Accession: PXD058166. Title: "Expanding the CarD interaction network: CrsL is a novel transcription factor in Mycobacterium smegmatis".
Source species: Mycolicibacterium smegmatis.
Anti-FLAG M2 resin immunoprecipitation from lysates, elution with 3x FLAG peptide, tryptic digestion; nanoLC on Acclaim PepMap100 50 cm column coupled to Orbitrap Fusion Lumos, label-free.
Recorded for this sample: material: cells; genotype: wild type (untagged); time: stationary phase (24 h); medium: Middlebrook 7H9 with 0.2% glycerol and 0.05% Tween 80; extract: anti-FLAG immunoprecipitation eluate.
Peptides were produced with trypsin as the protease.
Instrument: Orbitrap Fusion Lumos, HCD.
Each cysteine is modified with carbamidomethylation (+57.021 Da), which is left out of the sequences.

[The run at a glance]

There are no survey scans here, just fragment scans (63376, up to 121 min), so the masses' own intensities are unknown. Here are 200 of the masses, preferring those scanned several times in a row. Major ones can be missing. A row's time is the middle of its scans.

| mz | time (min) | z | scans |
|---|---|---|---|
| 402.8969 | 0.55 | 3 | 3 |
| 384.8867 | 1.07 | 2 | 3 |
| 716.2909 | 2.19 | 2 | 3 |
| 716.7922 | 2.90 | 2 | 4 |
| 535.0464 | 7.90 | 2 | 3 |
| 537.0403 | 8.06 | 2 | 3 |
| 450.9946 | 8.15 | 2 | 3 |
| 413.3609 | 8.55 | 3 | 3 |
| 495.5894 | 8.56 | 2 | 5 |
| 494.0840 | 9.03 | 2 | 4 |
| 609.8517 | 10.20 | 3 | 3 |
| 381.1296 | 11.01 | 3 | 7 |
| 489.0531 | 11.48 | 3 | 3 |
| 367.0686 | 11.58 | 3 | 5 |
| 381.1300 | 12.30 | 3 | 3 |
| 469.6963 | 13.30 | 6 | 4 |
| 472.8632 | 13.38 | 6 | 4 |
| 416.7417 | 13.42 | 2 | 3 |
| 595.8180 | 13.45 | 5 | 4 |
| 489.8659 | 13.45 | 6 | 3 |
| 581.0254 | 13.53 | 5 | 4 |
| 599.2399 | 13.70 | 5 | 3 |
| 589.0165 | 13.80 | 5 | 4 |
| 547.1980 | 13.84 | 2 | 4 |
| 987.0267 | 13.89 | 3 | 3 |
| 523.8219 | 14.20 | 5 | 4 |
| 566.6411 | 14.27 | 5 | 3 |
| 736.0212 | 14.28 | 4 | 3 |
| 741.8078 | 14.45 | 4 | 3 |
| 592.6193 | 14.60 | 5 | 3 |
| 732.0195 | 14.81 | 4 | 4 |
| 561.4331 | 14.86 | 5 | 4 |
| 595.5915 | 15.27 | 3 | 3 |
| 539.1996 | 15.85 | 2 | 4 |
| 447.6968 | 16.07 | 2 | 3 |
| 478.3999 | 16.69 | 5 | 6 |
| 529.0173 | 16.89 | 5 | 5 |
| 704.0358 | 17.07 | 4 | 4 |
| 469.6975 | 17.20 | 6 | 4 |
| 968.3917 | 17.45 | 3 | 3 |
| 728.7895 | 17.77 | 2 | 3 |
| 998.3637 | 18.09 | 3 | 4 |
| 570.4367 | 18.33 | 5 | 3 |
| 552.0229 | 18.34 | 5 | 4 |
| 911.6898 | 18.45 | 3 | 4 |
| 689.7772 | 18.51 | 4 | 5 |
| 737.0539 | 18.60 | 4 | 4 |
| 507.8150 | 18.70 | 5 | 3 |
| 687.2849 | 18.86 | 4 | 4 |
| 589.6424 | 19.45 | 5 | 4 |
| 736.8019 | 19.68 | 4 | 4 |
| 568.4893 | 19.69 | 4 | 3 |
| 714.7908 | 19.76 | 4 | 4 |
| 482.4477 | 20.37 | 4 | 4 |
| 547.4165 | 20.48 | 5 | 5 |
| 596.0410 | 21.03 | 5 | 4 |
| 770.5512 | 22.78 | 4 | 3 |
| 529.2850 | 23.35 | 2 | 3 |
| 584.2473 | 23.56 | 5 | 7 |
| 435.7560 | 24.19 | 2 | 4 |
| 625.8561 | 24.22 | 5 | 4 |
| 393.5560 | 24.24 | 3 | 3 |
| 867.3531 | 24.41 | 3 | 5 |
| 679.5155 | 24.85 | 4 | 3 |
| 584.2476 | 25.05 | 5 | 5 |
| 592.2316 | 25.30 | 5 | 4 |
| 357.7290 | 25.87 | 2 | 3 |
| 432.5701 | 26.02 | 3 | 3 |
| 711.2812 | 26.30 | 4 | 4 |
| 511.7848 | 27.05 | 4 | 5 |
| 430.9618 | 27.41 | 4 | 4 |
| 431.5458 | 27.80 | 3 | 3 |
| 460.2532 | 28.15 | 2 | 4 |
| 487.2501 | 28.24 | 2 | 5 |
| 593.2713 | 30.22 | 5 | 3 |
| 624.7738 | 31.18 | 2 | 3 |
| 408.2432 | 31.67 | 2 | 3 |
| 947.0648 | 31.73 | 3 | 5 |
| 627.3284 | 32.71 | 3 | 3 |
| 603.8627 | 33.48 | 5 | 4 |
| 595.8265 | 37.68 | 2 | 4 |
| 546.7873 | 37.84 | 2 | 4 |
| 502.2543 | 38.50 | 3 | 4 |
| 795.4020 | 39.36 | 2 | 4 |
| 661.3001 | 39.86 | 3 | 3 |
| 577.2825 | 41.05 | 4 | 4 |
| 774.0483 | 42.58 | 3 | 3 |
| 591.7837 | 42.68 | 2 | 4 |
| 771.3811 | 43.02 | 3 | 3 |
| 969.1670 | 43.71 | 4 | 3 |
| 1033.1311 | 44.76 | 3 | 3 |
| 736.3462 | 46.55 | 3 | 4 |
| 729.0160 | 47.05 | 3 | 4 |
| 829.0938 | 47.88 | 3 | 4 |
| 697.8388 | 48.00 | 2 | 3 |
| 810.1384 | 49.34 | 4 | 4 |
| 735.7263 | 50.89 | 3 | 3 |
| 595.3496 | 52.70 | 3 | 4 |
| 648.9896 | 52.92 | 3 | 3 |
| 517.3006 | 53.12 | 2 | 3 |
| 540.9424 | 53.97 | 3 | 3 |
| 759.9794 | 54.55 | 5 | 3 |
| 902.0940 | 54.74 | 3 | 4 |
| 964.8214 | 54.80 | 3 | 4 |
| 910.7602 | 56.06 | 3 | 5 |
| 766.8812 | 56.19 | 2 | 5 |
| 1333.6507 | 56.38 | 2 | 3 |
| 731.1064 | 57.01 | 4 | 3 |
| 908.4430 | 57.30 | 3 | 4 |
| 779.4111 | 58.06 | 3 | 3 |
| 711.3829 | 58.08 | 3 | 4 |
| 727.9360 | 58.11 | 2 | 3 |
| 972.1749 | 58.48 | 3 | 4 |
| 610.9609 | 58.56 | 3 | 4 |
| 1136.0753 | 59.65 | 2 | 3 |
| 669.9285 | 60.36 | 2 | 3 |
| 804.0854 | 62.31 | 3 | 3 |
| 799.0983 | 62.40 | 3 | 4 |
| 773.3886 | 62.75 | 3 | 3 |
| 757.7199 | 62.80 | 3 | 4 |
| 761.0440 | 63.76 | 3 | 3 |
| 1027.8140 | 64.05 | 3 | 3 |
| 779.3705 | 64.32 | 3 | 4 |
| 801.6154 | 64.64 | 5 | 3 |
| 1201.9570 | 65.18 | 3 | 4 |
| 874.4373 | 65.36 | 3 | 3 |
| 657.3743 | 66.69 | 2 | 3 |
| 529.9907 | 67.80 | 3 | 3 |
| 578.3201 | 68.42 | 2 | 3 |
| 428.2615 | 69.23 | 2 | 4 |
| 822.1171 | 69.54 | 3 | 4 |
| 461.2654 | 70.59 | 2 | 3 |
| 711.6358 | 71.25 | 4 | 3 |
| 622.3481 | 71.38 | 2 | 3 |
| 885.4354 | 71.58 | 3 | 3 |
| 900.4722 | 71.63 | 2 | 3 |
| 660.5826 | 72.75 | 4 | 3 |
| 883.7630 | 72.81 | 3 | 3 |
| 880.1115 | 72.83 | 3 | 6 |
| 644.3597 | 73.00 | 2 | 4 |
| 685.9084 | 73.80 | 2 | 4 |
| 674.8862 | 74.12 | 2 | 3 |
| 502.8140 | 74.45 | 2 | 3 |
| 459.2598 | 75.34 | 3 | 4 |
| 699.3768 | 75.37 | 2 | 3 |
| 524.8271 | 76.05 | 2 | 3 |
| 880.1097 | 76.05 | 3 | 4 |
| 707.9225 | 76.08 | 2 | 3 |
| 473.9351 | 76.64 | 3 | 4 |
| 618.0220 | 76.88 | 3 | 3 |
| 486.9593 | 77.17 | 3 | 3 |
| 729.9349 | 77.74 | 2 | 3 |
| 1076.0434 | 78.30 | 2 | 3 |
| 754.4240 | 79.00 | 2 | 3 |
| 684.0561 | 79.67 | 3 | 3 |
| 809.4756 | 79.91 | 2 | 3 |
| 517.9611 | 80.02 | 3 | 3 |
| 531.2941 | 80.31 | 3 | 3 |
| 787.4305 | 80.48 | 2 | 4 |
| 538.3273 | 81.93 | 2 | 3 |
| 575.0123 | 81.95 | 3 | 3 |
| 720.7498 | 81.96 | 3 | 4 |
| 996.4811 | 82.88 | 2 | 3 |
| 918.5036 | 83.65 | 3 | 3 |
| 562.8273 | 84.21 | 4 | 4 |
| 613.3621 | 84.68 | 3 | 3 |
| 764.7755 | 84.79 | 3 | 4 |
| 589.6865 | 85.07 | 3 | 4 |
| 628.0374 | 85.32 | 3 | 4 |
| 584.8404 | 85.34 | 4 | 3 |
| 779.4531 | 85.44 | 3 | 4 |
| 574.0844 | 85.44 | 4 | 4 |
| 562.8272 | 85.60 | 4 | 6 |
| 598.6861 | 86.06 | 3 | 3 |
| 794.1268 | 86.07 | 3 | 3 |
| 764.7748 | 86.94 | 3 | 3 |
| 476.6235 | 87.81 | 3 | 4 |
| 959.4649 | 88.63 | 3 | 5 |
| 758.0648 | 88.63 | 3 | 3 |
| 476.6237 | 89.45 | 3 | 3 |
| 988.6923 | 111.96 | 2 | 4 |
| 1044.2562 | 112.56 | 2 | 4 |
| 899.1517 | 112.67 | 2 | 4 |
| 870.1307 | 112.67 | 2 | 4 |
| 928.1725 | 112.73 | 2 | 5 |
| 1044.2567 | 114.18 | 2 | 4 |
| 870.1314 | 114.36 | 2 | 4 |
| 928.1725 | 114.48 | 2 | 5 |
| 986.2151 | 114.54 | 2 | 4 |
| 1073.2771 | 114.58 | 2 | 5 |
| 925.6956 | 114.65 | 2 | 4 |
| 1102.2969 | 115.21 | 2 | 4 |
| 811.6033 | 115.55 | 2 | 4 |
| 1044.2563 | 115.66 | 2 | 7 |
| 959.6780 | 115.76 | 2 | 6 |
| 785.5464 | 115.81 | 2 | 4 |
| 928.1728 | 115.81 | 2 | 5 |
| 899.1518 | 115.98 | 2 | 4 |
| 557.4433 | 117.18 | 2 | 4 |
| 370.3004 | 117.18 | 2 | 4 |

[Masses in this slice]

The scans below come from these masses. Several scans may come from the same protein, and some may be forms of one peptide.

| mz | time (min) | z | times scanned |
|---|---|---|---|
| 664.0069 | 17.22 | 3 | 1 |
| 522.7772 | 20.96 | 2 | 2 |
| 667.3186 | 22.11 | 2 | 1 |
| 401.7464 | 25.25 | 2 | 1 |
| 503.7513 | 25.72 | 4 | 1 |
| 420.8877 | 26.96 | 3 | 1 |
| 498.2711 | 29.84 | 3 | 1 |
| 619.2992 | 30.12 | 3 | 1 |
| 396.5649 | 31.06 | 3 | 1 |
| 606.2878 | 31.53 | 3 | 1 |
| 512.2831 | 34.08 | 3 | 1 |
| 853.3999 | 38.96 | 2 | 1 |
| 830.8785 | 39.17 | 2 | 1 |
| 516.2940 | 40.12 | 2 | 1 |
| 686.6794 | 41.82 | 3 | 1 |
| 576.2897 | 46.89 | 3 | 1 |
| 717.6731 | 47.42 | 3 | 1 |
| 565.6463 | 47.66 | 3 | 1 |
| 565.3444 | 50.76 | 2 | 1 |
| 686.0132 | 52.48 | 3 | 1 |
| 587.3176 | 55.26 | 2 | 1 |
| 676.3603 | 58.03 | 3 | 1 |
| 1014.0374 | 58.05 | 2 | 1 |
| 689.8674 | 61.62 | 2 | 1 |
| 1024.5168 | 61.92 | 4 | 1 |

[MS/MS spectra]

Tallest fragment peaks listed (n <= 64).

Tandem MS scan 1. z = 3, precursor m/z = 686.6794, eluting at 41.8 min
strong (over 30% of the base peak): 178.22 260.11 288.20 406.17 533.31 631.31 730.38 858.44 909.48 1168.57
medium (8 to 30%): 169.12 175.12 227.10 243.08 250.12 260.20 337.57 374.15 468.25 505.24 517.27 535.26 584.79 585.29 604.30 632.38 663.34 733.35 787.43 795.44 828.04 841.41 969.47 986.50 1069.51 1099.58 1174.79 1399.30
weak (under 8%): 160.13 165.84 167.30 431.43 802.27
What each peak is: {"y1 +R": 175.12, "y2 +I": 288.20, "y5 +GGD": 517.27, "y6 +N": 631.31, "y7 +V": 730.38, "y8 +Q": 858.44, "y9 +Q": 986.50, "y10 +L": 1099.58, "y12 2+ +PE": 663.34, "b3 +NYQ": 406.17, "b4 +V": 505.24, "b5 +V": 604.30, "b6 +E": 733.35, "y8-NH3": 841.41, "y9-NH3": 969.47, "b2-H2O": 260.11, "a2": 250.12, "internal EP": 227.10, "internal PELQ": 468.25}
Possible peptides:
- NYQVVEPELQQVNGGDIR: 0.99
Protein: Trehalose monomycolate exporter MmpL3 (mmpL3, A0QP27)

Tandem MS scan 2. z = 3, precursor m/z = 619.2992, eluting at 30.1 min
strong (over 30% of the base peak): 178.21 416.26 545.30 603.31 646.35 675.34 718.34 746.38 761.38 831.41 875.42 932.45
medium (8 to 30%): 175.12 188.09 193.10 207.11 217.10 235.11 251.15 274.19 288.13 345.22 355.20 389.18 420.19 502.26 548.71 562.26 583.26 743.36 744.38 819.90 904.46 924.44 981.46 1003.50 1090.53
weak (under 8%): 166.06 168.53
What each peak is: {"y1 +R": 175.12, "y2 +V": 274.19, "y3 +A": 345.22, "y4 +A": 416.26, "y5 +E": 545.30, "y6 +T": 646.35, "y7 +D": 761.38, "y8 +Y": 924.44, "y9 +G": 981.46, "b4": 562.26, "b5 +I": 675.34, "b6 +A": 746.38, "b7 +E": 875.42, "b8 +G": 932.45, "y7-H2O": 743.36}
Possible peptides:
- FREEIAEGYDTEAAVR: 0.99
Protein: Trehalose monomycolate exporter MmpL3 (mmpL3, A0QP27)

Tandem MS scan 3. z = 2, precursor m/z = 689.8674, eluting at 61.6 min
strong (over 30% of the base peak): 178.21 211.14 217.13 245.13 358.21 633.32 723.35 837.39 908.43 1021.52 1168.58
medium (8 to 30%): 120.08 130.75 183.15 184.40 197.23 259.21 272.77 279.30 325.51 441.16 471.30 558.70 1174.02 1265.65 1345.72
What each peak is: {"y5": 723.35, "y6 +N": 837.39, "y7 +A": 908.43, "y8 +L": 1021.52, "y9 +F": 1168.58, "y10 +P": 1265.65, "y10 2+": 633.32, "b2 +IP": 211.14, "b3 +F": 358.21, "b4 +L": 471.30, "a2": 183.15, "internal PF-CO": 217.13, "internal PF": 245.13, "immonium F": 120.08}
Possible peptides:
- IPFLANWQFSR: 0.99
Protein: Trehalose monomycolate exporter MmpL3 (mmpL3, A0QP27)

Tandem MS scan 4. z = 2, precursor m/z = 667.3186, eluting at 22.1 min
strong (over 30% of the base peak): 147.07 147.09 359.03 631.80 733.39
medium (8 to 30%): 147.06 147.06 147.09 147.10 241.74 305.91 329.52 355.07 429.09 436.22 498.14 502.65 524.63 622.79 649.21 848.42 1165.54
What each peak is: {"y4": 436.22, "y7 +PTV": 733.39, "y8 +D": 848.42, "y11 +DTT": 1165.54, "y12 2+ +P": 631.80, "y12-H2O 2+": 622.79}
Possible peptides:
- APDTTDPTVSAMK: 0.90
Protein: Trehalose monomycolate exporter MmpL3 (mmpL3, A0QP27)

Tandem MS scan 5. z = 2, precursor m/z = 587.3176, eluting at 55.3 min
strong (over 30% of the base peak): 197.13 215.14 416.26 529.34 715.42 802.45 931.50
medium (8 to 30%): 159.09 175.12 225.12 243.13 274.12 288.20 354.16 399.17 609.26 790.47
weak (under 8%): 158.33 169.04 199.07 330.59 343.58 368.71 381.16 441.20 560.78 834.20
What each peak is: {"y1 +R": 175.12, "y2 +L": 288.20, "y4 +GA": 416.26, "y5 +L": 529.34, "y6 +W": 715.42, "y7 +S": 802.45, "y8 +E": 931.50, "b2 +EI": 243.13, "b2-H2O": 225.12, "b3-H2O": 354.16, "b4-H2O": 441.20, "a2": 215.14, "internal SW": 274.12, "immonium W": 159.09}
Possible peptides:
- EIESWLGALR: 0.99
Protein: Trehalose monomycolate exporter MmpL3 (mmpL3, A0QP27)

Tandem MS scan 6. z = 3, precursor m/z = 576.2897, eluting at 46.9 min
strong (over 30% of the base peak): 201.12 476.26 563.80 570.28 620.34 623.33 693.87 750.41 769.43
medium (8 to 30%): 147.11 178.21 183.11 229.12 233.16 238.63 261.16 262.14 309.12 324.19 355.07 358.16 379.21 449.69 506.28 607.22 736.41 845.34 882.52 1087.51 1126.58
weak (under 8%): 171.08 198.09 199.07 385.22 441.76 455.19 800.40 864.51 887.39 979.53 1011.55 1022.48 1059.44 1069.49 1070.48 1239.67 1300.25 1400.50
What each peak is: {"y3 +GFR": 379.21, "y4 +P": 476.26, "y4 2+": 238.63, "y5 +F": 623.33, "y6 +L": 736.41, "y7 +K": 864.51, "y8 +D": 979.53, "b2-H2O": 198.09, "b2-NH3": 199.07, "b4-H2O": 455.19, "b7-H2O": 845.34, "b9-NH3": 1087.51, "precursor-H2O 3+": 570.28}
Possible peptides:
- QSQEQFDKLFPGFR: 0.99
Protein: Trehalose monomycolate exporter MmpL3 (mmpL3, A0QP27)
Probable second peptide in the scan: EVIFLDELPRNPTGK/3 at m/z 576.65, with y1 147.11, b2 229.12, y7 769.43, y8 882.52, y9 1011.55, y10 1126.58, y11 1239.67

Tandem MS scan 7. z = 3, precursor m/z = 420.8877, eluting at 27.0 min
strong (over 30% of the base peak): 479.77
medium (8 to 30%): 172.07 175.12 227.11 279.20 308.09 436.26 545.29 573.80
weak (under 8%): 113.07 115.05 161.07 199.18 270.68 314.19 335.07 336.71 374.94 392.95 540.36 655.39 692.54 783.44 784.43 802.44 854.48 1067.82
What each peak is: {"y1 +R": 175.12, "y4 2+ +LLR": 279.20, "y5 2+ +D": 336.71, "y7 2+ +AQ": 436.26, "y8 2+ +S": 479.77, "y9 2+ +M": 545.29, "y10 2+ +G": 573.80, "b2 +GG": 115.05, "b3 +G": 172.07, "y2-NH3": 314.19, "y4-NH3": 540.36, "y4-NH3 2+": 270.68, "y5-NH3": 655.39, "y6-NH3": 783.44, "y7-NH3": 854.48}
Possible peptides:
- GGGMSAQDLLRR: 0.99
Protein: Trehalose monomycolate exporter MmpL3 (mmpL3, A0QP27)

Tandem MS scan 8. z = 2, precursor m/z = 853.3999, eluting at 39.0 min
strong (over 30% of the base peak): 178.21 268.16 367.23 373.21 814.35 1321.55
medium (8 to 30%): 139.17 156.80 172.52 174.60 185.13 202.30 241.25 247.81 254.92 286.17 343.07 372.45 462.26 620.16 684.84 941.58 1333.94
What each peak is: {"y3 +PEK": 373.21, "y7": 814.35, "y12": 1321.55, "b2 +AL": 185.13, "b3 +T": 286.17, "b3-H2O": 268.16, "b4-H2O": 367.23}
Possible peptides:
- ALTVSGFTDPDNDPEK: 0.90
Protein: Trehalose monomycolate exporter MmpL3 (mmpL3, A0QP27)

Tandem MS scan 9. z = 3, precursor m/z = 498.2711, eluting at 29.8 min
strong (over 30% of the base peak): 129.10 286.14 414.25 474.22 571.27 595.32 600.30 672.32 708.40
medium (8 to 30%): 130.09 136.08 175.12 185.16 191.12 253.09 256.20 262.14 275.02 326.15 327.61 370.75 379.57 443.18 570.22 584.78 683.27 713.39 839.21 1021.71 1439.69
What each peak is: {"y2 +DK": 262.14, "y4 +PD": 474.22, "y5 +P": 571.27, "y5 2+": 286.14, "y6 +T": 672.32, "b3 +TSH": 326.15, "b6 +VVA": 595.32, "b7 +I": 708.40, "y1-H2O": 129.10, "y1-NH3": 130.09}
Possible peptides:
- TSHVVAILTPPDDK: 0.99
Protein: Trehalose monomycolate exporter MmpL3 (mmpL3, A0QP27)

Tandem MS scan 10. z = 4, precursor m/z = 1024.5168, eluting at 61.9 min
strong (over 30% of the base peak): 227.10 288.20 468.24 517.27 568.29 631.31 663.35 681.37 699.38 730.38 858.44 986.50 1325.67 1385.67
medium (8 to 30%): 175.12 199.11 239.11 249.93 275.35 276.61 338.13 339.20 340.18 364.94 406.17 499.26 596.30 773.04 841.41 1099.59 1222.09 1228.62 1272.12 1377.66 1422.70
Against scan 1, this peptide measures about 2037.02 Da heavier. Shared peaks include that scan's y2, y5, y6, y7, y8, y9, y10 and y12 2+.
What each peak is: {"y1 +R": 175.12, "y2 +I": 288.20, "y5 +GGD": 517.27, "y6 +N": 631.31, "y7 +V": 730.38, "y8 +Q": 858.44, "y9 +Q": 986.50, "y10 +L": 1099.59, "y11 +E": 1228.62, "y12 +P": 1325.67, "y12 2+": 663.35, "b2 +HT": 239.11, "b4 +FI": 499.26, "b6 +SI": 699.38, "b21 2+": 1222.09, "b24 2+ +VVE": 1385.67, "y8-NH3": 841.41, "y24-NH3 2+": 1377.66, "b5-H2O": 568.29, "b6-H2O": 681.37, "b11-H2O 2+": 596.30, "internal EP-CO": 199.11, "internal EP": 227.10, "internal PLQ": 339.20, "internal PEL": 340.18, "internal NYQ": 406.17, "internal PELQ": 468.24}
Possible peptides:
- HTFISIPLQGDDDDEILKNYQVVEPELQQVNGGDIR: 0.90
Protein: Trehalose monomycolate exporter MmpL3 (mmpL3, A0QP27)

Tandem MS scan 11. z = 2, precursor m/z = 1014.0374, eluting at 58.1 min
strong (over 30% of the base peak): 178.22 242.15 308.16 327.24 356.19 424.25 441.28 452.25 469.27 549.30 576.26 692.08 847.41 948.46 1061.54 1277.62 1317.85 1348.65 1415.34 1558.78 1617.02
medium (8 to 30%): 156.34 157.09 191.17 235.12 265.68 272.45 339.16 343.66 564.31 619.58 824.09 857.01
What each peak is: {"y5": 576.26, "y8 +GTI": 847.41, "y9 +T": 948.46, "y10 +L": 1061.54, "y12 +SE": 1277.62, "y13 +A": 1348.65, "y15 +PL": 1558.78, "b3 +LAG": 242.15, "b5 +LN": 469.27, "b5-NH3": 452.25, "b6-NH3": 549.30, "a5": 441.28, "internal AGLN": 356.19}
Possible peptides:
- LAGLNPLASELTGTIGEDQK: 0.90
Protein: Trehalose monomycolate exporter MmpL3 (mmpL3, A0QP27)

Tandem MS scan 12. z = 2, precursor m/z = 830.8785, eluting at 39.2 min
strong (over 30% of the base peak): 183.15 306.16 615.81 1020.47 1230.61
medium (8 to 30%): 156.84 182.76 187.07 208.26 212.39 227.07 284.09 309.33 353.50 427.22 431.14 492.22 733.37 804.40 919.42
What each peak is: {"y2 +MR": 306.16, "y4 +AD": 492.22, "y6 +QI": 733.37, "y7 +A": 804.40, "y8 +D": 919.42, "y9 +T": 1020.47, "y11 +PI": 1230.61, "y11 2+": 615.81, "b4": 431.14, "b2-H2O": 227.07, "b3-H2O": 284.09, "internal GE": 187.07, "internal PITD": 427.22}
Possible peptides:
- EDGEPITDAQIADMR: 0.99
Protein: Trehalose monomycolate exporter MmpL3 (mmpL3, A0QP27)

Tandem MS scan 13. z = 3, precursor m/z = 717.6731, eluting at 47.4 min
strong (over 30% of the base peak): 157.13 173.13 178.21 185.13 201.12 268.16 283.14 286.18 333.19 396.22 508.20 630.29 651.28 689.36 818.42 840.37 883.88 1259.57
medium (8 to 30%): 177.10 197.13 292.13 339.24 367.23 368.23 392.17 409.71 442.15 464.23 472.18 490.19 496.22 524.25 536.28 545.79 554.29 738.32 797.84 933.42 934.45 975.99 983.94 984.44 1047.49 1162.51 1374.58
Against scan 8, this peptide measures about 445.21 Da heavier. Recurring here: that scan's b2 and b3. Moved by the same mass: scan 8's y3 to 818.42 (y6 here), y7 to 1259.57 (y10 here).
What each peak is: {"y2 +WK": 333.19, "y3 +M": 464.23, "y6 +PEK": 818.42, "y6 2+": 409.71, "y8 +ND": 1047.49, "y8 2+": 524.25, "y9 +D": 1162.51, "y10 +P": 1259.57, "y10 2+": 630.29, "y11 +D": 1374.58, "y12 2+ +T": 738.32, "y14 2+ +GF": 840.37, "y15 2+ +S": 883.88, "y16 2+ +V": 933.42, "y17 2+ +T": 983.94, "b2 +AL": 185.13, "b3 +T": 286.18, "b3-H2O": 268.16, "b4-H2O": 367.23, "a2": 157.13, "internal TV-CO": 173.13, "internal TV": 201.12, "internal SGF": 292.13, "internal DPDN": 442.15, "y17 2+ 13C": 984.44}
Possible peptides:
- ALTVSGFTDPDNDPEKMWK: 0.99
Protein: Trehalose monomycolate exporter MmpL3 (mmpL3, A0QP27)

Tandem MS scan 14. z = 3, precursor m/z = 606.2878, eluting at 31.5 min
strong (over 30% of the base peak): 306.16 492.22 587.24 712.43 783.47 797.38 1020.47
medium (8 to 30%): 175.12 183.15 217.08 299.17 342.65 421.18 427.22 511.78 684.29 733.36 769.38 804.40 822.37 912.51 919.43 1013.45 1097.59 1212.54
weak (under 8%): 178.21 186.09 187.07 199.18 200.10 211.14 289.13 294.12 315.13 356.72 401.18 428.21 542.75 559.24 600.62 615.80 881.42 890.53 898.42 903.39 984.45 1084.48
Relative to scan 12, the neutral mass is about 156.10 Da heavier. Recurring here: scan 12's y2, y4, y6, y7, y8, y9 and y11 2+. Moved by the same mass: that scan's b4 to 587.24 (b5 here).
What each peak is: {"y1 +R": 175.12, "y2 +M": 306.16, "y3 +D": 421.18, "y4 +A": 492.22, "y6 +QI": 733.36, "y7 +A": 804.40, "y8 +D": 919.43, "y9 +T": 1020.47, "y11 2+ +PI": 615.80, "b3 +RED": 401.18, "b5 +GE": 587.24, "b5 2+": 294.12, "b6 +P": 684.29, "b6 2+": 342.65, "b7 +I": 797.38, "b8 +T": 898.42, "b9 +D": 1013.45, "b10 +A": 1084.48, "b10 2+": 542.75, "b11 +Q": 1212.54, "y2-NH3": 289.13, "a5": 559.24, "a7": 769.38, "precursor-NH3 3+": 600.62, "internal PI-CO": 183.15, "internal GE": 187.07, "internal AQ": 200.10, "internal PI": 211.14, "internal TD": 217.08, "internal DAQ": 315.13, "internal PITD": 427.22}
Possible peptides:
- REDGEPITDAQIADMR: 0.99
Protein: Trehalose monomycolate exporter MmpL3 (mmpL3, A0QP27)
Probable second peptide in the scan: IGQEAPIEVVR/2 at m/z 605.84, with b3 299.17, b4 428.21, y6 712.43, y7 783.47, y8 912.51, y10 1097.59

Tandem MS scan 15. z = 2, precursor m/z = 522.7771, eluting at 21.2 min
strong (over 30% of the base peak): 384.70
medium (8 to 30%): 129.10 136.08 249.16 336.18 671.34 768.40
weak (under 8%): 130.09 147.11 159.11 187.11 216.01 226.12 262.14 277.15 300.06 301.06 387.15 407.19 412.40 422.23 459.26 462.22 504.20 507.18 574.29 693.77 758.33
What each peak is: {"y4": 459.26, "y5 +D": 574.29, "y6 +P": 671.34, "y6 2+": 336.18, "y7 +P": 768.40, "y7 2+": 384.70, "b2 +YL": 277.15, "a2": 249.16, "immonium Y": 136.08}
Possible peptides:
- YLPPDNAVR: 0.99
Protein: Trehalose monomycolate exporter MmpL3 (mmpL3, A0QP27)

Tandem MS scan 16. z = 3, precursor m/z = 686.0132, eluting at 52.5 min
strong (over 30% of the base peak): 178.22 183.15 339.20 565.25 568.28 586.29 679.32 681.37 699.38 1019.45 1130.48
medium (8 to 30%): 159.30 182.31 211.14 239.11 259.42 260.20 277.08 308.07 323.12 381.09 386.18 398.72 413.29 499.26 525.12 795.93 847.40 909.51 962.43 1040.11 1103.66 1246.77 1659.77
Relative to scan 10, the neutral mass is about 2039.02 Da lighter. Shared peaks include that scan's b2, b4 and b6.
What each peak is: {"y2 +LK": 260.20, "y7": 847.40, "y8 +D": 962.43, "y9 +G": 1019.45, "y12 2+ +PLQ": 679.32, "b2 +HT": 239.11, "b3 +F": 386.18, "b4 +I": 499.26, "b5 +S": 586.29, "b6 +I": 699.38, "b7 2+ +P": 398.72, "b8 +L": 909.51, "y10-NH3": 1130.48, "y10-H2O 2+": 565.25, "b5-H2O": 568.28, "b6-H2O": 681.37, "internal IP-CO": 183.15, "internal IP": 211.14, "internal PLQ": 339.20}
Possible peptides:
- HTFISIPLQGDDDDEILK: 0.99
Protein: Trehalose monomycolate exporter MmpL3 (mmpL3, A0QP27)

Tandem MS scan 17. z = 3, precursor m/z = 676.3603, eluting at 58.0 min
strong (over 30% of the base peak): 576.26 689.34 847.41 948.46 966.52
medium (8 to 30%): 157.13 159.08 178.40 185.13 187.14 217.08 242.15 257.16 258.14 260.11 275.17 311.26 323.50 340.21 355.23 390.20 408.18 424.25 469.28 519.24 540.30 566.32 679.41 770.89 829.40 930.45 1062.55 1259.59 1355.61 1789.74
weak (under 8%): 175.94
Same neutral mass as scan 11, at another charge and at about the same time. Shared peaks include that scan's b3, b5, y5, y8 and y9.
What each peak is: {"y2 +QK": 275.17, "y3 +D": 390.20, "y4 +E": 519.24, "y5 +G": 576.26, "y6 +I": 689.34, "y8 +GT": 847.41, "y9 +T": 948.46, "b2 +LA": 185.13, "b3 +G": 242.15, "b4 +L": 355.23, "b5 +N": 469.28, "b6 +P": 566.32, "b7 +L": 679.41, "b10 +ASE": 966.52, "y2-H2O": 257.16, "y2-NH3": 258.14, "y8-H2O": 829.40, "y9-H2O": 930.45, "y15-H2O 2+": 770.89, "a2": 157.13, "internal AS": 159.08, "internal SE": 217.08}
Possible peptides:
- LAGLNPLASELTGTIGEDQK: 0.99
Protein: Trehalose monomycolate exporter MmpL3 (mmpL3, A0QP27)

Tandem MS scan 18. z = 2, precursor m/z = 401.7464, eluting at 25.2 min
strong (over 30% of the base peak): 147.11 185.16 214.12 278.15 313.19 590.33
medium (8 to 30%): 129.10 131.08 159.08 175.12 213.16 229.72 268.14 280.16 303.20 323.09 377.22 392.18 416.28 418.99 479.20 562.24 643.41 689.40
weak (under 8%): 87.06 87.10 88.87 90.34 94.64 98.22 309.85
What each peak is: {"y1 +K": 147.11, "y2 +M": 278.15, "y3 +V": 377.22, "y5 +NV": 590.33, "y6 +V": 689.40, "b2 +LV": 213.16, "y1-H2O": 129.10, "a2": 185.16, "internal VN": 214.12, "internal VNV": 313.19, "immonium N": 87.06}
Possible peptides:
- LVNVVMK: 0.98
Protein: Trehalose monomycolate exporter MmpL3 (mmpL3, A0QP27)

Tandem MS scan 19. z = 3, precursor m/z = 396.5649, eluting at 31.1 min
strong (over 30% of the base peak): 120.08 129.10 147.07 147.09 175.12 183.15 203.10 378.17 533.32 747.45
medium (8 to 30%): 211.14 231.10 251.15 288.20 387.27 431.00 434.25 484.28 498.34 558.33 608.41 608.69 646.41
What each peak is: {"y1 +R": 175.12, "y3 +MK": 434.25, "y4 +V": 533.32, "y5 +L": 646.41, "y6 +T": 747.45, "b2 +TE": 231.10, "a2": 203.10}
Possible peptides:
- TEPLTLVMKR: 0.99
Protein: Trehalose monomycolate exporter MmpL3 (mmpL3, A0QP27)

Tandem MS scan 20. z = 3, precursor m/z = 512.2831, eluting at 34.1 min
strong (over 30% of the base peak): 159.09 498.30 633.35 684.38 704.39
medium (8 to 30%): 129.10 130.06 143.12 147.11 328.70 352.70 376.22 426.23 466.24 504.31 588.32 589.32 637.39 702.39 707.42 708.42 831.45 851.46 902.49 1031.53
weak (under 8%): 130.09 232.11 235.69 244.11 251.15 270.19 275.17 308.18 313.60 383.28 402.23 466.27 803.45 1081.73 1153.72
What each peak is: {"y1 +K": 147.11, "y2 +Q": 275.17, "y3 +T": 376.22, "y4 +K": 504.31, "y5 +E": 633.35, "y6 +A": 704.39, "y6 2+": 352.70, "y7 +F": 851.46, "y7 2+": 426.23, "b2 +RI": 270.19, "b3 +I": 383.28, "b4 +D": 498.30, "b5 +W": 684.38, "b6 +F": 831.45, "b7 +A": 902.49, "b8 +E": 1031.53, "y1-H2O": 129.10, "y1-NH3": 130.09, "y5-H2O 2+": 308.18, "a6": 803.45, "immonium W": 159.09}
Possible peptides:
- RIIDWFAEKTQK: 0.99
Protein: Trehalose monomycolate exporter MmpL3 (mmpL3, A0QP27)

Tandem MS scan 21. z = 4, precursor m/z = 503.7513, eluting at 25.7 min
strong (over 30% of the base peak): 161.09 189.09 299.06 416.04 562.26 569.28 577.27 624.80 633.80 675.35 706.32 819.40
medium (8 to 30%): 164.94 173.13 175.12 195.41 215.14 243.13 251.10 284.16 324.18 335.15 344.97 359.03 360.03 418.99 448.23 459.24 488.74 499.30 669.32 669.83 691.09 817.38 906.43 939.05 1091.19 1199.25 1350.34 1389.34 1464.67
Against scan 2, the neutral mass is about 156.10 Da heavier. Recurring here: that scan's b4, b5 and y1.
What each peak is: {"y1 +R": 175.12, "y8 2+": 459.24, "y10 2+ +GY": 569.28, "y11 2+ +E": 633.80, "y12 2+ +A": 669.32, "b4": 562.26, "b5 +I": 675.35, "y11-H2O 2+": 624.80, "y12 2+ 13C": 669.83}
Possible peptides:
- FREEIAEGYDTEAAVRR: 0.90
Protein: Trehalose monomycolate exporter MmpL3 (mmpL3, A0QP27)

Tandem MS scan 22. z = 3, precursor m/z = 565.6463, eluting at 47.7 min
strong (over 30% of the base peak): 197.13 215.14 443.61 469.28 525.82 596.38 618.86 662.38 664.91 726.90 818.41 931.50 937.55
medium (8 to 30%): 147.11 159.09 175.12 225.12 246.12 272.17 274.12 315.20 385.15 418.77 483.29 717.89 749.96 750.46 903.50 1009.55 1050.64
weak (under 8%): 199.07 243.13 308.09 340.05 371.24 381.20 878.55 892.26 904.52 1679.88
Compared with scan 5, this peptide measures about 521.30 Da heavier. The peaks in common include scan 5's b2. Moved by the same mass: scan 5's y4 to 937.55 (y10 here), y5 to 1050.64 (y11 here).
What each peak is: {"y1 +K": 147.11, "y3 +PA": 315.20, "y5 +PA": 483.29, "y10": 937.55, "y10 2+": 469.28, "y11 +L": 1050.64, "y11 2+": 525.82, "y12 2+ +W": 618.86, "y13 2+ +S": 662.38, "y14 2+ +E": 726.90, "b2 +EI": 243.13, "y14-H2O 2+": 717.89, "b2-H2O": 225.12, "a2": 215.14, "internal SW-CO": 246.12, "internal SW": 274.12, "immonium W": 159.09}
Possible peptides:
- EIESWLGALRGPAPAK: 0.99
Protein: Trehalose monomycolate exporter MmpL3 (mmpL3, A0QP27)

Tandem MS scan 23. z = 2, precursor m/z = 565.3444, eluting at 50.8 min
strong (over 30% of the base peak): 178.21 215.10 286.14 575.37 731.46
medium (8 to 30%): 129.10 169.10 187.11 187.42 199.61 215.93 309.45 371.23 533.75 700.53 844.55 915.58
What each peak is: {"y5": 575.37, "y7 +GV": 731.46, "y8 +L": 844.55, "y9 +A": 915.58, "b2 +VD": 215.10, "b3 +A": 286.14, "y1-H2O": 129.10, "a2": 187.11, "internal LGVT": 371.23}
Possible peptides:
- VDALGVTTLLK: 0.90
Protein: Trehalose monomycolate exporter MmpL3 (mmpL3, A0QP27)

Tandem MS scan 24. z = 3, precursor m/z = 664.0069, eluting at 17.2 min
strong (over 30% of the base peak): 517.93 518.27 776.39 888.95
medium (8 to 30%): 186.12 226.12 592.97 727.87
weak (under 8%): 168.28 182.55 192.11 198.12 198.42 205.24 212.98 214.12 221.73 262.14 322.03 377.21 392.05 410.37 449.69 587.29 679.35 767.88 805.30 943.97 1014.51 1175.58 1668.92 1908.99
What each peak is: {"y3 +TTR": 377.21, "y12 2+": 679.35, "y13 2+ +P": 727.87, "y14 2+ +P": 776.39, "y16 2+ +PQ": 888.95, "y16 3+": 592.97, "b2 +NV": 214.12, "y14-NH3 2+": 767.88, "b5-H2O": 518.27, "a2": 186.12, "internal PQ-CO": 198.12, "internal PQ": 226.12}
Possible peptides:
- NVPQPPAQPQRPSTDTTR: 0.90
Protein: Trehalose monomycolate exporter MmpL3 (mmpL3, A0QP27)

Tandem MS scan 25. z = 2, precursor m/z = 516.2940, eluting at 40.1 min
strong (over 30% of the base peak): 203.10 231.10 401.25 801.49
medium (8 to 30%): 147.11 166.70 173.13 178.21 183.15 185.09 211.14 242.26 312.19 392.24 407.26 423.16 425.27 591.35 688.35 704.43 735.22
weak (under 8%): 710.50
What each peak is: {"y1 +K": 147.11, "y5": 591.35, "y6 +L": 704.43, "y7 +P": 801.49, "y7 2+": 401.25, "b2 +TE": 231.10, "y7-H2O 2+": 392.24, "a2": 203.10, "internal PL-CO": 183.15, "internal PL": 211.14, "internal PLT": 312.19, "internal PLTL": 425.27}
Possible peptides:
- TEPLTLVMK: 0.98
Protein: Trehalose monomycolate exporter MmpL3 (mmpL3, A0QP27)

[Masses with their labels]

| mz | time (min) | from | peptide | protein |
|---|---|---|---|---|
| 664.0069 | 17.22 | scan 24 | NVPQPPAQPQRPSTDTTR | mmpL3 |
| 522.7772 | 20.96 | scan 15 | YLPPDNAVR | mmpL3 |
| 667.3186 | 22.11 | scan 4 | APDTTDPTVSAMK | mmpL3 |
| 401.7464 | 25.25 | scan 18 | LVNVVMK | mmpL3 |
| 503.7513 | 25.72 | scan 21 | FREEIAEGYDTEAAVRR | mmpL3 |
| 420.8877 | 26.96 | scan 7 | GGGMSAQDLLRR | mmpL3 |
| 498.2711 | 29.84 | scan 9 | TSHVVAILTPPDDK | mmpL3 |
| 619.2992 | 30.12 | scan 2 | FREEIAEGYDTEAAVR | mmpL3 |
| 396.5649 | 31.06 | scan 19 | TEPLTLVMKR | mmpL3 |
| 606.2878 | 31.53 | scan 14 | REDGEPITDAQIADMR | mmpL3 |
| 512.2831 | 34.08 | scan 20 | RIIDWFAEKTQK | mmpL3 |
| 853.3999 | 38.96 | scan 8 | ALTVSGFTDPDNDPEK | mmpL3 |
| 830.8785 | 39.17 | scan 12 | EDGEPITDAQIADMR | mmpL3 |
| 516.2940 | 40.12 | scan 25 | TEPLTLVMK | mmpL3 |
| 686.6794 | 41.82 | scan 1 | NYQVVEPELQQVNGGDIR | mmpL3 |
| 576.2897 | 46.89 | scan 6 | QSQEQFDKLFPGFR | mmpL3 |
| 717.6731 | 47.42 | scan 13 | ALTVSGFTDPDNDPEKMWK | mmpL3 |
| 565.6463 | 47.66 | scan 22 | EIESWLGALRGPAPAK | mmpL3 |
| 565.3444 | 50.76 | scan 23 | VDALGVTTLLK | mmpL3 |
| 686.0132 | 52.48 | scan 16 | HTFISIPLQGDDDDEILK | mmpL3 |
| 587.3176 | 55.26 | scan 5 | EIESWLGALR | mmpL3 |
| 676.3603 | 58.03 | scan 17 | LAGLNPLASELTGTIGEDQK | mmpL3 |
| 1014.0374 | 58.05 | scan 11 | LAGLNPLASELTGTIGEDQK | mmpL3 |
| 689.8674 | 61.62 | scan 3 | IPFLANWQFSR | mmpL3 |
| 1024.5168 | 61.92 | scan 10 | HTFISIPLQGDDDDEILKNYQVVEPELQQVNGGDIR | mmpL3 |

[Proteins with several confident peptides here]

- Scans 1, 2, 3, 4, 5, 6, 7, 8, 9, 10, 11, 12, 13, 14, 15, 16, 17, 18, 19, 20, 21, 22, 23, 24 and 25: 24 peptides of Trehalose monomycolate exporter MmpL3 (mmpL3, A0QP27). These scans cover residues 66-79, 114-126, 132-187, 265-281, 345-378, 393-399, 431-478, 481-499, 891-924 and 998-1009 of its 1013 residues.